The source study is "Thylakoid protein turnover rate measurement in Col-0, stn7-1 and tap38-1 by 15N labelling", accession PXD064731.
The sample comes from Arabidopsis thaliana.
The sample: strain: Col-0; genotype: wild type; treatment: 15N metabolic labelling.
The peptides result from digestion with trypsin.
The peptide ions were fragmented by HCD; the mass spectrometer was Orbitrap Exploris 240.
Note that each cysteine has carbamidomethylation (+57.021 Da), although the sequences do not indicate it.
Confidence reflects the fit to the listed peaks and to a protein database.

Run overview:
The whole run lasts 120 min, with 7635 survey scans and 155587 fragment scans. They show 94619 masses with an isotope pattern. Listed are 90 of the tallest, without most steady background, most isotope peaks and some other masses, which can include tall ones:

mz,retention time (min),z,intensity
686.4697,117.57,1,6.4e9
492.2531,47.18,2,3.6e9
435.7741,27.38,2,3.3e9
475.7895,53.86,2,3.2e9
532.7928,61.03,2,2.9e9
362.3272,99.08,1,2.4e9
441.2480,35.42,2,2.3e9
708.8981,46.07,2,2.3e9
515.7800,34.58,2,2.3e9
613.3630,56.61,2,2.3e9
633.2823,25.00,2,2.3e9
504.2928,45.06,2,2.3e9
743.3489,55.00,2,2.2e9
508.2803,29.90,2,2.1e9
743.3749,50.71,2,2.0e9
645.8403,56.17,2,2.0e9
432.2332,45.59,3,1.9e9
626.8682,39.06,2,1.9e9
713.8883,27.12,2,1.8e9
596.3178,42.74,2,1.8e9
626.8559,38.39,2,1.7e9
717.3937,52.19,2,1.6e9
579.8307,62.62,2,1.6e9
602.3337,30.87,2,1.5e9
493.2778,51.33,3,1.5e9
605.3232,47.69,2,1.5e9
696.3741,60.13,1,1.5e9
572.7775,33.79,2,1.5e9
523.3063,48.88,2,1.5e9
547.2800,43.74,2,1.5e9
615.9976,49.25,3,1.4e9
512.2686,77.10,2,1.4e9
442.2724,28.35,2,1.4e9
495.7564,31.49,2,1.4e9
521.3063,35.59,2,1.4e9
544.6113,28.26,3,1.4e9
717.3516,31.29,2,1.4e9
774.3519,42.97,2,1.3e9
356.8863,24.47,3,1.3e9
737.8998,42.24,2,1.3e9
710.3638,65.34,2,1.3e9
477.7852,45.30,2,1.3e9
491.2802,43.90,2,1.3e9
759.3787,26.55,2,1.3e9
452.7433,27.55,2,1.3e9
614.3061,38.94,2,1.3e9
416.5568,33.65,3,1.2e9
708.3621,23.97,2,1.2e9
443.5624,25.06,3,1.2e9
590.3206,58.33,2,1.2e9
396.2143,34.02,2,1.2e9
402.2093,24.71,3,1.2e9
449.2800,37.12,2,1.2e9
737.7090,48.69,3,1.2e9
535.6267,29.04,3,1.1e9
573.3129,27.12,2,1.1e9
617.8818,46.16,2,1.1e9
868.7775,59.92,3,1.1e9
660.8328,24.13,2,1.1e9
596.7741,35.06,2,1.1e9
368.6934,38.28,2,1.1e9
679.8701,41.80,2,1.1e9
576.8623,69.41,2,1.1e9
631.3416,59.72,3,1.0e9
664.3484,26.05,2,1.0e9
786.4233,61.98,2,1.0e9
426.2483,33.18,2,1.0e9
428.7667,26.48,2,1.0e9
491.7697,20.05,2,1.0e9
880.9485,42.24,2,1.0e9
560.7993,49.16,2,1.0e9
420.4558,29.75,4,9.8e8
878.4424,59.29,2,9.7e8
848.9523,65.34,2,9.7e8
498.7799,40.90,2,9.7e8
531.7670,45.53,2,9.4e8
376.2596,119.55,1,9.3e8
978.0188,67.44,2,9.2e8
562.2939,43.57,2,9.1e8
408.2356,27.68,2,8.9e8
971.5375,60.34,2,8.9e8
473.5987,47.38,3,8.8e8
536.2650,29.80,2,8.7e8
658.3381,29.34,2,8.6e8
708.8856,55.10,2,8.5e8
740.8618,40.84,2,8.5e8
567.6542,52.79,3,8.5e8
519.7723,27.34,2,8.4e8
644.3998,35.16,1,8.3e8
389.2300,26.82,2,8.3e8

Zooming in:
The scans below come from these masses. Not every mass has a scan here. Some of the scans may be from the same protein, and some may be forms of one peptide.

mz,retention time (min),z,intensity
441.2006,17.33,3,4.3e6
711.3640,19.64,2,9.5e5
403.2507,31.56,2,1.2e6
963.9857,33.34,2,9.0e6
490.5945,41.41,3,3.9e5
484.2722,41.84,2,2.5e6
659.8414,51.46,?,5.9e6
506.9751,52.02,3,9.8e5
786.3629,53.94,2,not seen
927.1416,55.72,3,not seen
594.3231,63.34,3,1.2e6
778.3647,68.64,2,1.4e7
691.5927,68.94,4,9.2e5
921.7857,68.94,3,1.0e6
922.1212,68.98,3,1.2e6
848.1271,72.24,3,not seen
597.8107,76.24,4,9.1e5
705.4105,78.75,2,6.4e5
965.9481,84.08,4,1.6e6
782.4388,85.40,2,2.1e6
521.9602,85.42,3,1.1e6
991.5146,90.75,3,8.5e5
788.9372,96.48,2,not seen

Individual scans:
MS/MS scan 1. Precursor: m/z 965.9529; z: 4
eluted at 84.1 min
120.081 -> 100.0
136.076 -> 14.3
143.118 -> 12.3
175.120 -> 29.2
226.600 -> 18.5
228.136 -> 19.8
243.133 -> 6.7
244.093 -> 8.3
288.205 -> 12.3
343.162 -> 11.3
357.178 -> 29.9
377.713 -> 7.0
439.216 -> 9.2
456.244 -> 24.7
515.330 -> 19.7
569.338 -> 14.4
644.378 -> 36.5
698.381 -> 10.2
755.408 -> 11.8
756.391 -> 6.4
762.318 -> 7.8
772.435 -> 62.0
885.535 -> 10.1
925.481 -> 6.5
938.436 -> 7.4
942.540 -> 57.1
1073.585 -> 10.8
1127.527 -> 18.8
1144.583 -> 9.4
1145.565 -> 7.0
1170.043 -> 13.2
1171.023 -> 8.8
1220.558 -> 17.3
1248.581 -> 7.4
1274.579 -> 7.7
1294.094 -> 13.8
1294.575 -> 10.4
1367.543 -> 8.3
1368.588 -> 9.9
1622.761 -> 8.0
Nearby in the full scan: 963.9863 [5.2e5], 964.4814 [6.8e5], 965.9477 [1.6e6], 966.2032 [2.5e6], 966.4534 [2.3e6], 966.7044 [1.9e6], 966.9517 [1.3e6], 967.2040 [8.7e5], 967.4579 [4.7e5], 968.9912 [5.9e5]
Match: LNEVLEGQDEFFTSYDDVHESFDAMGLQENLLR - firm
From: Eukaryotic initiation factor 4A-1 (EIF4A1, P41376)
Ions assigned: 120.081 is Imm-F, 136.076 is Imm-Y, 175.120 is y_1, 228.136 is b_2, 243.133 is internal LE, 244.093 is internal NE, 288.205 is y_2, 343.162 is internal NEV, 357.178 is b_3, 377.713 is y_6-18^2, 439.216 is b_4-17, 456.244 is b_4, 515.330 is y_4, 569.338 is b_5, 644.378 is y_5, 698.381 is b_6, 755.408 is b_7, 772.435 is y_6, 942.540 is y_8, 1073.585 is y_9, 1127.527 is b_10, 1170.043 is y_20^2, 1220.558 is y_21^2, 1274.579 is b_11, 1294.094 is y_22^2

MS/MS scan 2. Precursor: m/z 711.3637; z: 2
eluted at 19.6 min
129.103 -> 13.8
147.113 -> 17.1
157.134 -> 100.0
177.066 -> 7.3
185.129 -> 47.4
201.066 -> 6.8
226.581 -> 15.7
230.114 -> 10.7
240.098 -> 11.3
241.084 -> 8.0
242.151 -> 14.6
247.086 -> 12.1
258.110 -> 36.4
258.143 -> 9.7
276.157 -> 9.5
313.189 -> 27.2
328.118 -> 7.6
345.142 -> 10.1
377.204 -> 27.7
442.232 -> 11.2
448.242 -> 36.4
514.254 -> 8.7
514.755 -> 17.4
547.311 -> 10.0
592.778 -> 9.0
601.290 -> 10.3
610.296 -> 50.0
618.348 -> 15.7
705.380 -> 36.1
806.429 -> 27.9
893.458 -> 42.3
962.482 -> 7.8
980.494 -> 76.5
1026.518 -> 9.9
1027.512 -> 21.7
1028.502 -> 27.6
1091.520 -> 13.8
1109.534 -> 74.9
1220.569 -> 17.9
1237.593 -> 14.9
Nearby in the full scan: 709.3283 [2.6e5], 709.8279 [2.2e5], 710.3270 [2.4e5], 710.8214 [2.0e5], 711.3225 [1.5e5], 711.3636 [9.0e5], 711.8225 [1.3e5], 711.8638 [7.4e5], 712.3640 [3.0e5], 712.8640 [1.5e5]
Match: ALQESSTSAVATEK - firm
From: DUF2996 family protein (NDHV, A8MR59)
Ions assigned: 129.103 is y_1-18, 147.113 is y_1, 157.134 is a_2, 185.129 is b_2, 230.114 is internal QE-28, 240.098 is internal QE-18, 242.151 is internal LQ, 258.110 is internal QE, 258.143 is y_2-18, 276.157 is y_2, 313.189 is b_3, 345.142 is internal QES, 377.204 is y_3, 442.232 is b_4, 448.242 is y_4, 547.311 is y_5, 610.296 is y_12-18^2, 618.348 is y_6, 705.380 is y_7, 806.429 is y_8, 893.458 is y_9, 962.482 is y_10-18, 980.494 is y_10, 1027.512 is b_11-18, 1028.502 is b_11-17, 1091.520 is y_11-18, 1109.534 is y_11, 1220.569 is y_12-17, 1237.593 is y_12

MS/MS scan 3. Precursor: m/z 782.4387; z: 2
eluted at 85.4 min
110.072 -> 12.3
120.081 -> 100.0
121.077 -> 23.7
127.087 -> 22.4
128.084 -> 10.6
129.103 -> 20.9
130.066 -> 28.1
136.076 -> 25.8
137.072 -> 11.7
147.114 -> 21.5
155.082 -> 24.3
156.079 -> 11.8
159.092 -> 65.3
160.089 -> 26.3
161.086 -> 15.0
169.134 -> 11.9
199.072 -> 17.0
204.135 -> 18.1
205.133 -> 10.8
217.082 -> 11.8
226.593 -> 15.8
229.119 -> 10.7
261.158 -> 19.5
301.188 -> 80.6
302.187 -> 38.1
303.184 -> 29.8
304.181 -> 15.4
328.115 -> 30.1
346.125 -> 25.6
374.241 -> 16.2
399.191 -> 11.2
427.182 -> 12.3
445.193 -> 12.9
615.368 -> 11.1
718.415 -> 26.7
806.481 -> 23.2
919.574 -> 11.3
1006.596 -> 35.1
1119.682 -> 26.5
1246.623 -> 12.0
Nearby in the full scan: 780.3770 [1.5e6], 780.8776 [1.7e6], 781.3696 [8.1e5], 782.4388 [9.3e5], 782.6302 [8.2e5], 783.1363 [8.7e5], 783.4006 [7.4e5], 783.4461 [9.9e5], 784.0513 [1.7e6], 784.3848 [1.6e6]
Match: ESEVLSLFATIINK - firm
From: Protein EXPORTIN 1A (XPO1, Q9SMV6) (or a close relative)
Ions assigned: 120.081 is Imm-F, 129.103 is y_1-18, 147.114 is y_1, 199.072 is b_2-18, 217.082 is b_2, 261.158 is y_2, 328.115 is b_3-18, 346.125 is b_3, 374.241 is y_3, 427.182 is b_4-18, 445.193 is b_4, 806.481 is y_7, 919.574 is y_8, 1006.596 is y_9, 1119.682 is y_10

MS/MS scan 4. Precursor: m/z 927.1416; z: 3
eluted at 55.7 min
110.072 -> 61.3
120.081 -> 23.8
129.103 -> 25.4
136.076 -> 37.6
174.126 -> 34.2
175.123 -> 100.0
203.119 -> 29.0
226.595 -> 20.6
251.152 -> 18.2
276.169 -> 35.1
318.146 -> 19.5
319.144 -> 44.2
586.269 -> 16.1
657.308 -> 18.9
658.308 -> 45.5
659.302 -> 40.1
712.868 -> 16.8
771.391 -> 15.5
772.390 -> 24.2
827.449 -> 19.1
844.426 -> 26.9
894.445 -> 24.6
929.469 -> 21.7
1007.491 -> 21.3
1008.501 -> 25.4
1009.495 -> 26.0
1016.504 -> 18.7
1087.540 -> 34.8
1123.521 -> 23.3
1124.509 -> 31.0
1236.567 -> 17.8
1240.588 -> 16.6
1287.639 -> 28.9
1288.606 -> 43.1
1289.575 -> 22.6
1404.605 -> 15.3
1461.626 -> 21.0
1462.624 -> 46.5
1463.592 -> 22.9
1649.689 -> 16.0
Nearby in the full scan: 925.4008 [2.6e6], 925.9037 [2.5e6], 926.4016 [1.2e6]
Match: GLEHDFSQAVVGIHSIASPQVVDDTR at M+2 - good
From: Pentatricopeptide repeat-containing protein MRL1, chloroplastic (MRL1, Q0WLC6)
Ions assigned: 110.072 is Imm-H, 120.081 is Imm-F, 276.169 is y_2, 712.868 is y_13^2, 929.469 is y_8, 1016.504 is y_9, 1087.540 is y_10, 1240.588 is b_12, 1287.639 is y_12

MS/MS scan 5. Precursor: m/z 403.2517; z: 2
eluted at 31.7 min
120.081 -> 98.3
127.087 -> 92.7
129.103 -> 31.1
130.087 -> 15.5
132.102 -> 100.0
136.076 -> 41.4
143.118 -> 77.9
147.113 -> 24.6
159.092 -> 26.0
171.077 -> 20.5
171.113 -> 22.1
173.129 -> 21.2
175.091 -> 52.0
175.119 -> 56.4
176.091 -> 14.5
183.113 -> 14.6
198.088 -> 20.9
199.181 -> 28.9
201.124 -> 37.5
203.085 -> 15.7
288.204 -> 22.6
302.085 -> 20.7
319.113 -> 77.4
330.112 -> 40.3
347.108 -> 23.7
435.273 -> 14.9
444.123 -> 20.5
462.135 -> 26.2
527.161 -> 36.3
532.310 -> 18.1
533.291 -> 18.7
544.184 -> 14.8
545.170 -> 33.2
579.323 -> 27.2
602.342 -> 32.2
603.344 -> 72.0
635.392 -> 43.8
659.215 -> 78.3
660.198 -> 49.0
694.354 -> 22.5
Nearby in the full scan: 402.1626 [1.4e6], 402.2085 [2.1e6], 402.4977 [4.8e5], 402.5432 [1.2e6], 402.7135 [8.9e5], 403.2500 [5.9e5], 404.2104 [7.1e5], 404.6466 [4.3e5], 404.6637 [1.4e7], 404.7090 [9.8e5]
Match: AVTVFIR - speculative
From: T-complex protein 1 subunit epsilon (CCT5, O04450), if the peptide is right
Ions assigned: 120.081 is Imm-F, 143.118 is a_2, 171.113 is b_2, 175.119 is y_1, 288.204 is y_2, 435.273 is y_3, 635.392 is y_5

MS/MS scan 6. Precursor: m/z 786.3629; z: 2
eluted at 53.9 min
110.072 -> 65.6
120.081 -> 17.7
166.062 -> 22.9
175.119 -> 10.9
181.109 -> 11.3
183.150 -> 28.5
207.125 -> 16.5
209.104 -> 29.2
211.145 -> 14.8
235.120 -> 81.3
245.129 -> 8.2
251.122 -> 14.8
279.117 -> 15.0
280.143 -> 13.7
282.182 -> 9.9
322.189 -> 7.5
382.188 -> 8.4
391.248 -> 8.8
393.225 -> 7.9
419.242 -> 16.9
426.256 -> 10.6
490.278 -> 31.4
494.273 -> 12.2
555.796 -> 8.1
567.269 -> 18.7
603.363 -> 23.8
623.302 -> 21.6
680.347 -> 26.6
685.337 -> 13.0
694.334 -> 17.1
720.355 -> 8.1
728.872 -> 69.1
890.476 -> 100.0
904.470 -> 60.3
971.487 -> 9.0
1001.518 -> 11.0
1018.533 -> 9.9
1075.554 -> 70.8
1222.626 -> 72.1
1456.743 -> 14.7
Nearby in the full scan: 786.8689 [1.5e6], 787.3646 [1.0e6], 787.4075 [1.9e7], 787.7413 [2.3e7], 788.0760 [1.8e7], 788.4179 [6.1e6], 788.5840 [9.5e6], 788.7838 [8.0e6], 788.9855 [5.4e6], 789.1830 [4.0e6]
Match: MFVLDEADEM[Oxidation]LSR - tentative
From: Eukaryotic initiation factor 4A-1 (EIF4A1, P41376) (or a close relative), if the peptide is right
Ions assigned: 120.081 is Imm-F, 175.119 is y_1, 245.129 is y_2-17, 251.122 is a_2, 279.117 is b_2

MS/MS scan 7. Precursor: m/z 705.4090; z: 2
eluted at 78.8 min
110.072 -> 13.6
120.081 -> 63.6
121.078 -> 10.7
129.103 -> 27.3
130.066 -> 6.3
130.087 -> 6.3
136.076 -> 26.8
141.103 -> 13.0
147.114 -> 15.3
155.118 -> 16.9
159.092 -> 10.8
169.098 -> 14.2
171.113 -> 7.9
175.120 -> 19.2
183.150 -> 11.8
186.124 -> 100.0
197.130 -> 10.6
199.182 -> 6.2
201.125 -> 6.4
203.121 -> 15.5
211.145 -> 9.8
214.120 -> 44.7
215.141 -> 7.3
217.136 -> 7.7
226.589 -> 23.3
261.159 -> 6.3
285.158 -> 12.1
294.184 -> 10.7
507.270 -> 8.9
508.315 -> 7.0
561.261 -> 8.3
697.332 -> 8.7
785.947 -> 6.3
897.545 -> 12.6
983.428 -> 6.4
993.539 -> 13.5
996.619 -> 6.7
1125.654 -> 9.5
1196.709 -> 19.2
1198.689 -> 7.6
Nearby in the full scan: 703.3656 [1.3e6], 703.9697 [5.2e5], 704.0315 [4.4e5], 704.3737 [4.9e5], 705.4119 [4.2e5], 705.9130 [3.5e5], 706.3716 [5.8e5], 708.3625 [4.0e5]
Match: NVAEVYLLTIFK - firm
From: Pentatricopeptide repeat-containing protein MRL1, chloroplastic (MRL1, Q0WLC6)
Ions assigned: 120.081 is Imm-F, 129.103 is y_1-18, 130.087 is y_1-17, 136.076 is Imm-Y, 147.114 is y_1, 171.113 is internal VA, 186.124 is a_2, 197.130 is internal LT-18, 214.120 is b_2, 215.141 is internal LT, 261.159 is internal IF, 285.158 is b_3, 294.184 is y_2, 508.315 is y_4, 897.545 is y_7, 996.619 is y_8, 1125.654 is y_9, 1196.709 is y_10

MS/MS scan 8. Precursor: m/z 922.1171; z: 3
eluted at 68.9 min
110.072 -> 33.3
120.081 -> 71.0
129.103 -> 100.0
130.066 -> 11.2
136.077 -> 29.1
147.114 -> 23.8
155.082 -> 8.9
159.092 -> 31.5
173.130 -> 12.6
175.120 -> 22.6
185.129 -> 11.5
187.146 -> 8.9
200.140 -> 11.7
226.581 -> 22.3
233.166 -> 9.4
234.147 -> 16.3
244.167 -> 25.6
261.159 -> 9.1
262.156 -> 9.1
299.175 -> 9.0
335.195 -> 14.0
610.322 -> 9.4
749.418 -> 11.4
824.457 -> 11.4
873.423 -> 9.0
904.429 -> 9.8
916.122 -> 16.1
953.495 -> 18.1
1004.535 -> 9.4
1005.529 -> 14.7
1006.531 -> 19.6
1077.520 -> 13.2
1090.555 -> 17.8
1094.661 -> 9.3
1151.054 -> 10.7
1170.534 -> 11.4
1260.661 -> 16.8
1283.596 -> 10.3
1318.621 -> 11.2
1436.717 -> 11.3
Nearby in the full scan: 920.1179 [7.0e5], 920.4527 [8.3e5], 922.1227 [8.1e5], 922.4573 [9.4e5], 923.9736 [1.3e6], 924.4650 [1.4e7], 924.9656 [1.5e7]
Match: KAYTFDTVEDFWGLHETIFQTSK at M+1 - firm
From: Eukaryotic translation initiation factor isoform 4E (EIF(ISO)4E, O04663)
Ions assigned: 110.072 is Imm-H, 120.081 is Imm-F, 129.103 is y_1-18, 136.077 is Imm-Y, 147.114 is y_1, 159.092 is y_3-18^2, 200.140 is b_2, 233.166 is internal IF-28, 234.147 is y_2, 261.159 is internal IF, 335.195 is y_3, 610.322 is y_5, 824.457 is y_7, 916.122 is p-17^3, 953.495 is y_8, 1077.520 is b_18^2, 1090.555 is y_9, 1151.054 is b_19^2, 1170.534 is b_10, 1260.661 is y_11

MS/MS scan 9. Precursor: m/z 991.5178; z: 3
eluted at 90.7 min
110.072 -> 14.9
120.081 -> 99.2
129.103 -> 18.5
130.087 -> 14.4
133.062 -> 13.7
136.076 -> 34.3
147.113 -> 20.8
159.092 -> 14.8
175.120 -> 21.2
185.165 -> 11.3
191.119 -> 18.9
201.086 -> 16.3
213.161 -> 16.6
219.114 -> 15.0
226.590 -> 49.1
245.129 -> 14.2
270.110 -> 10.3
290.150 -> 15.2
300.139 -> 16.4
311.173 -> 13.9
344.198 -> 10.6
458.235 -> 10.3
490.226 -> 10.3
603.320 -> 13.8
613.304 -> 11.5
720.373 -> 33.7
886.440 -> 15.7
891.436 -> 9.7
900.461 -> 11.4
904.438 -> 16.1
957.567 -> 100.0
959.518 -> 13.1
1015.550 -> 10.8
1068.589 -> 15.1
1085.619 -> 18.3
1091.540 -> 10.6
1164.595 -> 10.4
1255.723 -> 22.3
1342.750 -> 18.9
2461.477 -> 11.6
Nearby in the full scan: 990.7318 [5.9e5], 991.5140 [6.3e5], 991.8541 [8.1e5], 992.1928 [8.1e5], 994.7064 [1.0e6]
Match: AFAEALDSVPMALAENSGLQPIETLSAVK - good
From: T-complex protein 1 subunit epsilon (CCT5, O04450)
Ions assigned: 120.081 is Imm-F, 129.103 is y_1-18, 130.087 is y_1-17, 147.113 is y_1, 191.119 is a_2, 201.086 is internal AE, 219.114 is b_2, 290.150 is b_3, 300.139 is internal PMA, 490.226 is b_5, 603.320 is b_6, 613.304 is internal PMALAE, 886.440 is b_9-18, 904.438 is b_9, 957.567 is y_9, 1068.589 is y_10-17, 1085.619 is y_10, 1255.723 is y_12, 1342.750 is y_13

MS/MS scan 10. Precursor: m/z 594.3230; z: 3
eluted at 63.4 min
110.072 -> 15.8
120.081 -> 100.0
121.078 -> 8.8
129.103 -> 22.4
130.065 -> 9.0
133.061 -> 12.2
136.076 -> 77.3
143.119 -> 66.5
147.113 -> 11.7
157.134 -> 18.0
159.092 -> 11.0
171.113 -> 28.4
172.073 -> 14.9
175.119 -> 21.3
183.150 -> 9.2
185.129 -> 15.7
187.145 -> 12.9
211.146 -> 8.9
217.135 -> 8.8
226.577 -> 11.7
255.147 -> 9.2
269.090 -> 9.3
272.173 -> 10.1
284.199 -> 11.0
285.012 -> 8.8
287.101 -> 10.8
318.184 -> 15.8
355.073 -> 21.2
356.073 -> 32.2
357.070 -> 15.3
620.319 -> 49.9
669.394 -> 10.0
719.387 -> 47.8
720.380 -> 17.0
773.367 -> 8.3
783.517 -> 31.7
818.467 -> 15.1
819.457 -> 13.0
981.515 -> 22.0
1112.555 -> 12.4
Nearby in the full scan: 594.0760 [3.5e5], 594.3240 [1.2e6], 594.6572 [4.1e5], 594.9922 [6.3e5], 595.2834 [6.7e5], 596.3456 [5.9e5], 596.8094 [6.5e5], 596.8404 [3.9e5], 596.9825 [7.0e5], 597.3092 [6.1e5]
Match: AVIASNIMYVVGQYPR - firm
From: Protein EXPORTIN 1A (XPO1, Q9SMV6)
Ions assigned: 136.076 is Imm-Y, 143.119 is a_2, 157.134 is internal IA-28, 171.113 is b_2, 175.119 is y_1, 185.129 is internal IA, 255.147 is y_2-17, 272.173 is y_2, 284.199 is b_3, 620.319 is y_5, 669.394 is b_7, 719.387 is y_6, 981.515 is y_8, 1112.555 is y_9

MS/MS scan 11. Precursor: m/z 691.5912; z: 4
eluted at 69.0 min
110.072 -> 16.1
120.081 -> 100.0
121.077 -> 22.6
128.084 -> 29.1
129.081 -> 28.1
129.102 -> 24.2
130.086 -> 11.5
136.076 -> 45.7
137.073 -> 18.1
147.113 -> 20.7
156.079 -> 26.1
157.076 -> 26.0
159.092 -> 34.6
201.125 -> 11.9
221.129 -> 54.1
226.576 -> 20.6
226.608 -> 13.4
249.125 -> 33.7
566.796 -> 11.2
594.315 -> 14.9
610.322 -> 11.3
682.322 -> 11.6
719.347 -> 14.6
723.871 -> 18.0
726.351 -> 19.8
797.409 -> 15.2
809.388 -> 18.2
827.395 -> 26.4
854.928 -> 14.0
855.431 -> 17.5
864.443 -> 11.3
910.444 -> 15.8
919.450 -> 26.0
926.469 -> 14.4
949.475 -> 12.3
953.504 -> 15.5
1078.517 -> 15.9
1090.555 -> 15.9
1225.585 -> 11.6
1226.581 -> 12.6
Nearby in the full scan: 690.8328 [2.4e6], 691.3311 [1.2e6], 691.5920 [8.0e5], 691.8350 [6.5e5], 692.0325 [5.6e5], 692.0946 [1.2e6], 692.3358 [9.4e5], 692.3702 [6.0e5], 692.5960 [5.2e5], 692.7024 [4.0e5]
Match: KAYTFDTVEDFWGLHETIFQTSK - good
From: Eukaryotic translation initiation factor isoform 4E (EIF(ISO)4E, O04663)
Ions assigned: 110.072 is Imm-H, 120.081 is Imm-F, 129.102 is y_1-18, 130.086 is y_1-17, 136.076 is Imm-Y, 147.113 is y_1, 159.092 is y_3-18^2, 201.125 is internal TV, 221.129 is internal TF-28, 249.125 is internal TF, 610.322 is y_5, 723.871 is y_12^2, 726.351 is b_6, 797.409 is y_13^2, 809.388 is b_7-18, 827.395 is b_7, 854.928 is y_14^2, 855.431 is y_14^2 isotope, 910.444 is y_15-18^2, 919.450 is y_15^2, 926.469 is b_8, 953.504 is y_8, 1090.555 is y_9

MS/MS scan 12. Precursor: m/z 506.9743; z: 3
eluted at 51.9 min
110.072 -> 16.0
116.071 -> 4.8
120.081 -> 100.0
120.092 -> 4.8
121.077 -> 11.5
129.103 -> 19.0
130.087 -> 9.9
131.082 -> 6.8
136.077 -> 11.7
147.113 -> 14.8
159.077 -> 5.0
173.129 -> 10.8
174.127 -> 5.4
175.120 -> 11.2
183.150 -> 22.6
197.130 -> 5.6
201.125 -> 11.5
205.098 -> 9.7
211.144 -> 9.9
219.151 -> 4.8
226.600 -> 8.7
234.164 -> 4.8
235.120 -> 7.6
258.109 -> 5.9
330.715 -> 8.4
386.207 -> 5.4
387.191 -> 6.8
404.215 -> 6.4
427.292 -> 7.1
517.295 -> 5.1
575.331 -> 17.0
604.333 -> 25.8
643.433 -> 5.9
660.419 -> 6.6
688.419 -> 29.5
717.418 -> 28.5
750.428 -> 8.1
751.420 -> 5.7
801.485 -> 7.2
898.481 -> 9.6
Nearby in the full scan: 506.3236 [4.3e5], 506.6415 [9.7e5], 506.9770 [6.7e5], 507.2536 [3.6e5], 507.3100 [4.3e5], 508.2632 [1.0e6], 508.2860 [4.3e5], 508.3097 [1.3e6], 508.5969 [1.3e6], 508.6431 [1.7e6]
Match: IPHINLIISIQEK at M+1 - firm
From: Pentatricopeptide repeat-containing protein MRL1, chloroplastic (MRL1, Q0WLC6)
Ions assigned: 110.072 is Imm-H, 129.103 is y_1-18, 130.087 is y_1-17, 147.113 is y_1, 173.129 is internal IS-28, 183.150 is a_2, 201.125 is internal IS, 211.144 is b_2, 235.120 is internal PH, 258.109 is internal QE, 386.207 is y_3-18, 387.191 is y_3-17, 404.215 is y_3, 427.292 is internal LIIS, 517.295 is y_4, 575.331 is b_5, 604.333 is y_5, 660.419 is a_6, 688.419 is b_6, 717.418 is y_6

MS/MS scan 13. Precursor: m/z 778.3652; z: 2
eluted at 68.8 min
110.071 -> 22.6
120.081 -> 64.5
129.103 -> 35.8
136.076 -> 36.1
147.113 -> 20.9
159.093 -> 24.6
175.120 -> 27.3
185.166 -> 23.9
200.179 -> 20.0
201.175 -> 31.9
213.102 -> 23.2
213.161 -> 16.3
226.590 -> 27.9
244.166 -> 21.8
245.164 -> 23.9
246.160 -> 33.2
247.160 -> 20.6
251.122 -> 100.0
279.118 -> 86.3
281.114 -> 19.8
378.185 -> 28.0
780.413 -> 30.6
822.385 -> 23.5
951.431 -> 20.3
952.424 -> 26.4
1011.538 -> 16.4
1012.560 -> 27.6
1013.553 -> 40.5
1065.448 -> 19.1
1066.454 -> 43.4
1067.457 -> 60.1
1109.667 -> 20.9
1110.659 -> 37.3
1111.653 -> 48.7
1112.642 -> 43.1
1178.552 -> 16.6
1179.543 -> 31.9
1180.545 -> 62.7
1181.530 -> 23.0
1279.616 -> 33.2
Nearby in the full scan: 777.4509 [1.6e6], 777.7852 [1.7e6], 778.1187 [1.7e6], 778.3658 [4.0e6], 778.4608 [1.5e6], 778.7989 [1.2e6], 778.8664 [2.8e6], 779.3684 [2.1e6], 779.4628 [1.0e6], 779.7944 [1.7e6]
Match: MFVLDEADEMLSR - good
From: Eukaryotic initiation factor 4A-1 (EIF4A1, P41376) (or a close relative)
Ions assigned: 120.081 is Imm-F, 175.120 is y_1, 251.122 is a_2, 279.118 is b_2, 378.185 is b_3, 1065.448 is y_9, 1178.552 is y_10

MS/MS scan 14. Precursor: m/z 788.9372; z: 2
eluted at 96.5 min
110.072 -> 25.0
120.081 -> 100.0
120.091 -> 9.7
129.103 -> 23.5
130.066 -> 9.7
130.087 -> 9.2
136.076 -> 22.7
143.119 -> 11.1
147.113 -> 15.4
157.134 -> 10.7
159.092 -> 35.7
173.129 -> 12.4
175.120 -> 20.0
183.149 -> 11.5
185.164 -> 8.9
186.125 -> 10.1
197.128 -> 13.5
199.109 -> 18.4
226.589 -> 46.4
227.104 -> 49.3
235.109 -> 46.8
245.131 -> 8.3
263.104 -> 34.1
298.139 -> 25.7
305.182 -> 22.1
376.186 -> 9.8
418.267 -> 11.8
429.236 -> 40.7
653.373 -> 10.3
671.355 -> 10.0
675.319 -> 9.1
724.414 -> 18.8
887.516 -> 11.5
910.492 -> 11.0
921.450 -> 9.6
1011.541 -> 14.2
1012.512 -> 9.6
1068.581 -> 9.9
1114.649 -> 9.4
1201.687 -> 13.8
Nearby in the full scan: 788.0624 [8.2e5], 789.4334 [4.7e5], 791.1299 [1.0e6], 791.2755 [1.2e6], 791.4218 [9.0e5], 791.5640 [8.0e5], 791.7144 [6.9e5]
Match: DFLSNLQEVILGTK - firm
From: Vacuolar cation/proton exchanger 1 (CAX1, Q39253)
Ions assigned: 120.081 is Imm-F, 129.103 is y_1-18, 130.087 is y_1-17, 147.113 is y_1, 235.109 is a_2, 263.104 is b_2, 305.182 is y_3, 376.186 is b_3, 418.267 is y_4, 887.516 is y_8, 1114.649 is y_10, 1201.687 is y_11

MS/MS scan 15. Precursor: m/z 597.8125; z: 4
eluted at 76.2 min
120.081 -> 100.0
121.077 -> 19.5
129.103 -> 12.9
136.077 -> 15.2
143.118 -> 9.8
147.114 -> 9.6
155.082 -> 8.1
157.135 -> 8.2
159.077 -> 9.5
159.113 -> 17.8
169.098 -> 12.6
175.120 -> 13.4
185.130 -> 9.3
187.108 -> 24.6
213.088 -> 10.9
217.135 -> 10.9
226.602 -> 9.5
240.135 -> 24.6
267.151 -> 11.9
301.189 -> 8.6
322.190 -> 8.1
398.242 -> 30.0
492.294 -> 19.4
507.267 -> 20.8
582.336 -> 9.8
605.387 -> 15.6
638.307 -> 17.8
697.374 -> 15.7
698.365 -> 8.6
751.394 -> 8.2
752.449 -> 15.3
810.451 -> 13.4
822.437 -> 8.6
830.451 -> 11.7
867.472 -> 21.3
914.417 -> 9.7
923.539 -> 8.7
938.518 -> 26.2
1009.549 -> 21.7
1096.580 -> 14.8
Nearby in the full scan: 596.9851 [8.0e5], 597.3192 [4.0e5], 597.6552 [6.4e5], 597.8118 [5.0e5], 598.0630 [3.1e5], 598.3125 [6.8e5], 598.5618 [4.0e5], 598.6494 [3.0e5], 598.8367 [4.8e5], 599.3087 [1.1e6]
Match: EKDVTPDEVFFSALIDVAGHAK - good
From: Pentatricopeptide repeat-containing protein MRL1, chloroplastic (MRL1, Q0WLC6)
Ions assigned: 120.081 is Imm-F, 129.103 is y_1-18, 147.114 is y_1, 240.135 is b_2-18, 582.336 is y_6, 697.374 is y_7, 810.451 is y_8, 914.417 is b_8, 923.539 is y_9
Likely also present: VSAADFLGIFR/2 at m/z 598.33, with 175.120 is y_1, 187.108 is b_2, 322.190 is y_2, 492.294 is y_4, 752.449 is y_6, 938.518 is y_8, 1009.549 is y_9, 1096.580 is y_10

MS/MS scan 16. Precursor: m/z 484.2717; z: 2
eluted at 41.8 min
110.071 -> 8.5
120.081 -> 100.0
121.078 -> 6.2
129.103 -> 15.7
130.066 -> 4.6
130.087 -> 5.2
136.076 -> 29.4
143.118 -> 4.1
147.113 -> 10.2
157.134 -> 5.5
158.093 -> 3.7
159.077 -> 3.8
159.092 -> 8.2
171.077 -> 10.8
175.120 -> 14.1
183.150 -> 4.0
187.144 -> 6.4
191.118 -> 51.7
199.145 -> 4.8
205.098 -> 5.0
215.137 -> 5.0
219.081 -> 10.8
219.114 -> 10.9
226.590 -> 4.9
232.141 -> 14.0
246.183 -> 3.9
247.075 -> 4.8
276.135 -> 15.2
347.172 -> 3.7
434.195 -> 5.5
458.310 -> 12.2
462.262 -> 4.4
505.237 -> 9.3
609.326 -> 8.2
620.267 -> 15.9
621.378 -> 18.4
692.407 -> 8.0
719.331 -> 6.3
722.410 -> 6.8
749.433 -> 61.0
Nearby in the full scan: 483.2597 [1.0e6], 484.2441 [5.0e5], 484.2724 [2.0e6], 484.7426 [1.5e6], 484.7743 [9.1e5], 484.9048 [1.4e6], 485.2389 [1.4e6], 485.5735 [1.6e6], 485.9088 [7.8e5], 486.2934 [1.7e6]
Match: AFGAYGILR - firm
From: Pentatricopeptide repeat-containing protein MRL1, chloroplastic (MRL1, Q0WLC6)
Ions assigned: 120.081 is Imm-F, 136.076 is Imm-Y, 158.093 is y_1-17, 175.120 is y_1, 191.118 is a_2, 205.098 is internal FG, 219.114 is b_2, 276.135 is b_3, 347.172 is b_4, 458.310 is y_4, 621.378 is y_5, 692.407 is y_6, 749.433 is y_7

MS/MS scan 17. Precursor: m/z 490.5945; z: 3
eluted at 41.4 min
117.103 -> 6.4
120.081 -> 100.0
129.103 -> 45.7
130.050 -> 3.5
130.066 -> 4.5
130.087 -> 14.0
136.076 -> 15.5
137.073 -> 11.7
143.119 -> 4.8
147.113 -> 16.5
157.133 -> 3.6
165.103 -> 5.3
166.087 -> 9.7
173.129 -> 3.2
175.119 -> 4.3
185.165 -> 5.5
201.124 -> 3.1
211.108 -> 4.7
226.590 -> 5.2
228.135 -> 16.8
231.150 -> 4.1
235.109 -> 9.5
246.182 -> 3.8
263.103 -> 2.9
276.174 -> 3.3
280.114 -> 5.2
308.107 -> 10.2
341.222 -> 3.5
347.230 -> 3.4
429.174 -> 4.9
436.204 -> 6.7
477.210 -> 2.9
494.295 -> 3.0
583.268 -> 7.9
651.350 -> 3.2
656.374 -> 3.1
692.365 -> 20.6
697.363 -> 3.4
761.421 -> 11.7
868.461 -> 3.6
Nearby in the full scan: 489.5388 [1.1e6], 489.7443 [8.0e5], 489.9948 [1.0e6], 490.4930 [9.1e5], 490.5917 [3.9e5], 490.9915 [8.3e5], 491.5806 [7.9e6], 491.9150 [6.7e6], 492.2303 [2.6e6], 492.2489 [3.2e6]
Match: no reliable match

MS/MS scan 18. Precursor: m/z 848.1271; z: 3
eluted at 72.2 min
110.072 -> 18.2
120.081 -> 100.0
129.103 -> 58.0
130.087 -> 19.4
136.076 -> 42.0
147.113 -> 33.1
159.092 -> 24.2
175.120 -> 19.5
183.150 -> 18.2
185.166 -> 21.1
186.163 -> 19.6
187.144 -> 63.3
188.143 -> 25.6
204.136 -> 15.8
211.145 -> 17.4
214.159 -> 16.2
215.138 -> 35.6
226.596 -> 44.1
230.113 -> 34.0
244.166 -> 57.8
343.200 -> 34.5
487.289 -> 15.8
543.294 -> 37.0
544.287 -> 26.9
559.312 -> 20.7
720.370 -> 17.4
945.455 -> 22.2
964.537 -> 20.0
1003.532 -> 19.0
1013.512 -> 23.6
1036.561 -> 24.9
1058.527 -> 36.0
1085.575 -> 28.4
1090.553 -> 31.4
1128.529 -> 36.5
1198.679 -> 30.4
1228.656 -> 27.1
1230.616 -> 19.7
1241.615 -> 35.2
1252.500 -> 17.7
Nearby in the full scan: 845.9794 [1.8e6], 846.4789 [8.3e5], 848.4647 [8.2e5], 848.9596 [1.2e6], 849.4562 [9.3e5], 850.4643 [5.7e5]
Match: LRPTISTMNALITALCEGNQLPK at M+1 - good
From: Pentatricopeptide repeat-containing protein MRL1, chloroplastic (MRL1, Q0WLC6)
Ions assigned: 129.103 is y_1-18, 130.087 is y_1-17, 147.113 is y_1, 175.120 is b_3-18^2, 244.166 is y_2, 543.294 is b_10^2, 720.370 is y_13-17^2, 945.455 is y_8, 1058.527 is y_9, 1085.575 is b_10, 1198.679 is b_11, 1230.616 is y_11

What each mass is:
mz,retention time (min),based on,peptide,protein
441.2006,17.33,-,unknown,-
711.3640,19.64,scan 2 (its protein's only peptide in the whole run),ALQESSTSAVATEK,NDHV (rests on one peptide)
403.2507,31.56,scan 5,AVTVFIR (only a guess),"CCT5, if the peptide is right"
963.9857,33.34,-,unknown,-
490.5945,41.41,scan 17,unknown,-
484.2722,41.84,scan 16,AFGAYGILR,MRL1
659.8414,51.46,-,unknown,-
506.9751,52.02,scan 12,IPHINLIISIQEK at M+1,MRL1
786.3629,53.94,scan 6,MFVLDEADEM[Oxidation]LSR (uncertain),"EIF4A1 (or a close relative), if the peptide is right"
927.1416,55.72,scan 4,GLEHDFSQAVVGIHSIASPQVVDDTR at M+2,MRL1
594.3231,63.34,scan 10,AVIASNIMYVVGQYPR,XPO1
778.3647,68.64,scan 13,MFVLDEADEMLSR,EIF4A1 (or a close relative)
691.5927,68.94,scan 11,KAYTFDTVEDFWGLHETIFQTSK,EIF(ISO)4E
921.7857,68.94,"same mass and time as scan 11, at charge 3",KAYTFDTVEDFWGLHETIFQTSK,EIF(ISO)4E
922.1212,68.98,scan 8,KAYTFDTVEDFWGLHETIFQTSK at M+1,EIF(ISO)4E
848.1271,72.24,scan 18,LRPTISTMNALITALCEGNQLPK at M+1,MRL1
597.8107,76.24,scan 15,EKDVTPDEVFFSALIDVAGHAK,MRL1
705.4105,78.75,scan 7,NVAEVYLLTIFK,MRL1
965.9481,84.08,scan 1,LNEVLEGQDEFFTSYDDVHESFDAMGLQENLLR,EIF4A1
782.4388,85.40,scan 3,ESEVLSLFATIINK,XPO1 (or a close relative)
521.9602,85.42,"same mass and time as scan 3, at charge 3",ESEVLSLFATIINK,XPO1 (or a close relative)
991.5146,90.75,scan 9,AFAEALDSVPMALAENSGLQPIETLSAVK,CCT5
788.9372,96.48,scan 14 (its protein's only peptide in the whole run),DFLSNLQEVILGTK,CAX1 (rests on one peptide)

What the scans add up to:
- Scans 1 and 13: 2 peptides of Eukaryotic initiation factor 4A-1 (EIF4A1, P41376). These scans cover residues 20-52 and 184-196 of its 412 residues. 1 of the peptides could also come from a close relative. Scan 6 may belong here too.
- Scans 3 and 10: 2 peptides of Protein EXPORTIN 1A (XPO1, Q9SMV6). These scans cover residues 541-556 and 800-813 of its 1075 residues. 1 of the peptides could also come from a close relative.
- Scans 4, 7, 12, 15, 16 and 18: 6 peptides of Pentatricopeptide repeat-containing protein MRL1, chloroplastic (MRL1, Q0WLC6). These scans cover residues 231-256, 556-564, 672-693, 745-767, 962-973 and 985-997 of its 1089 residues.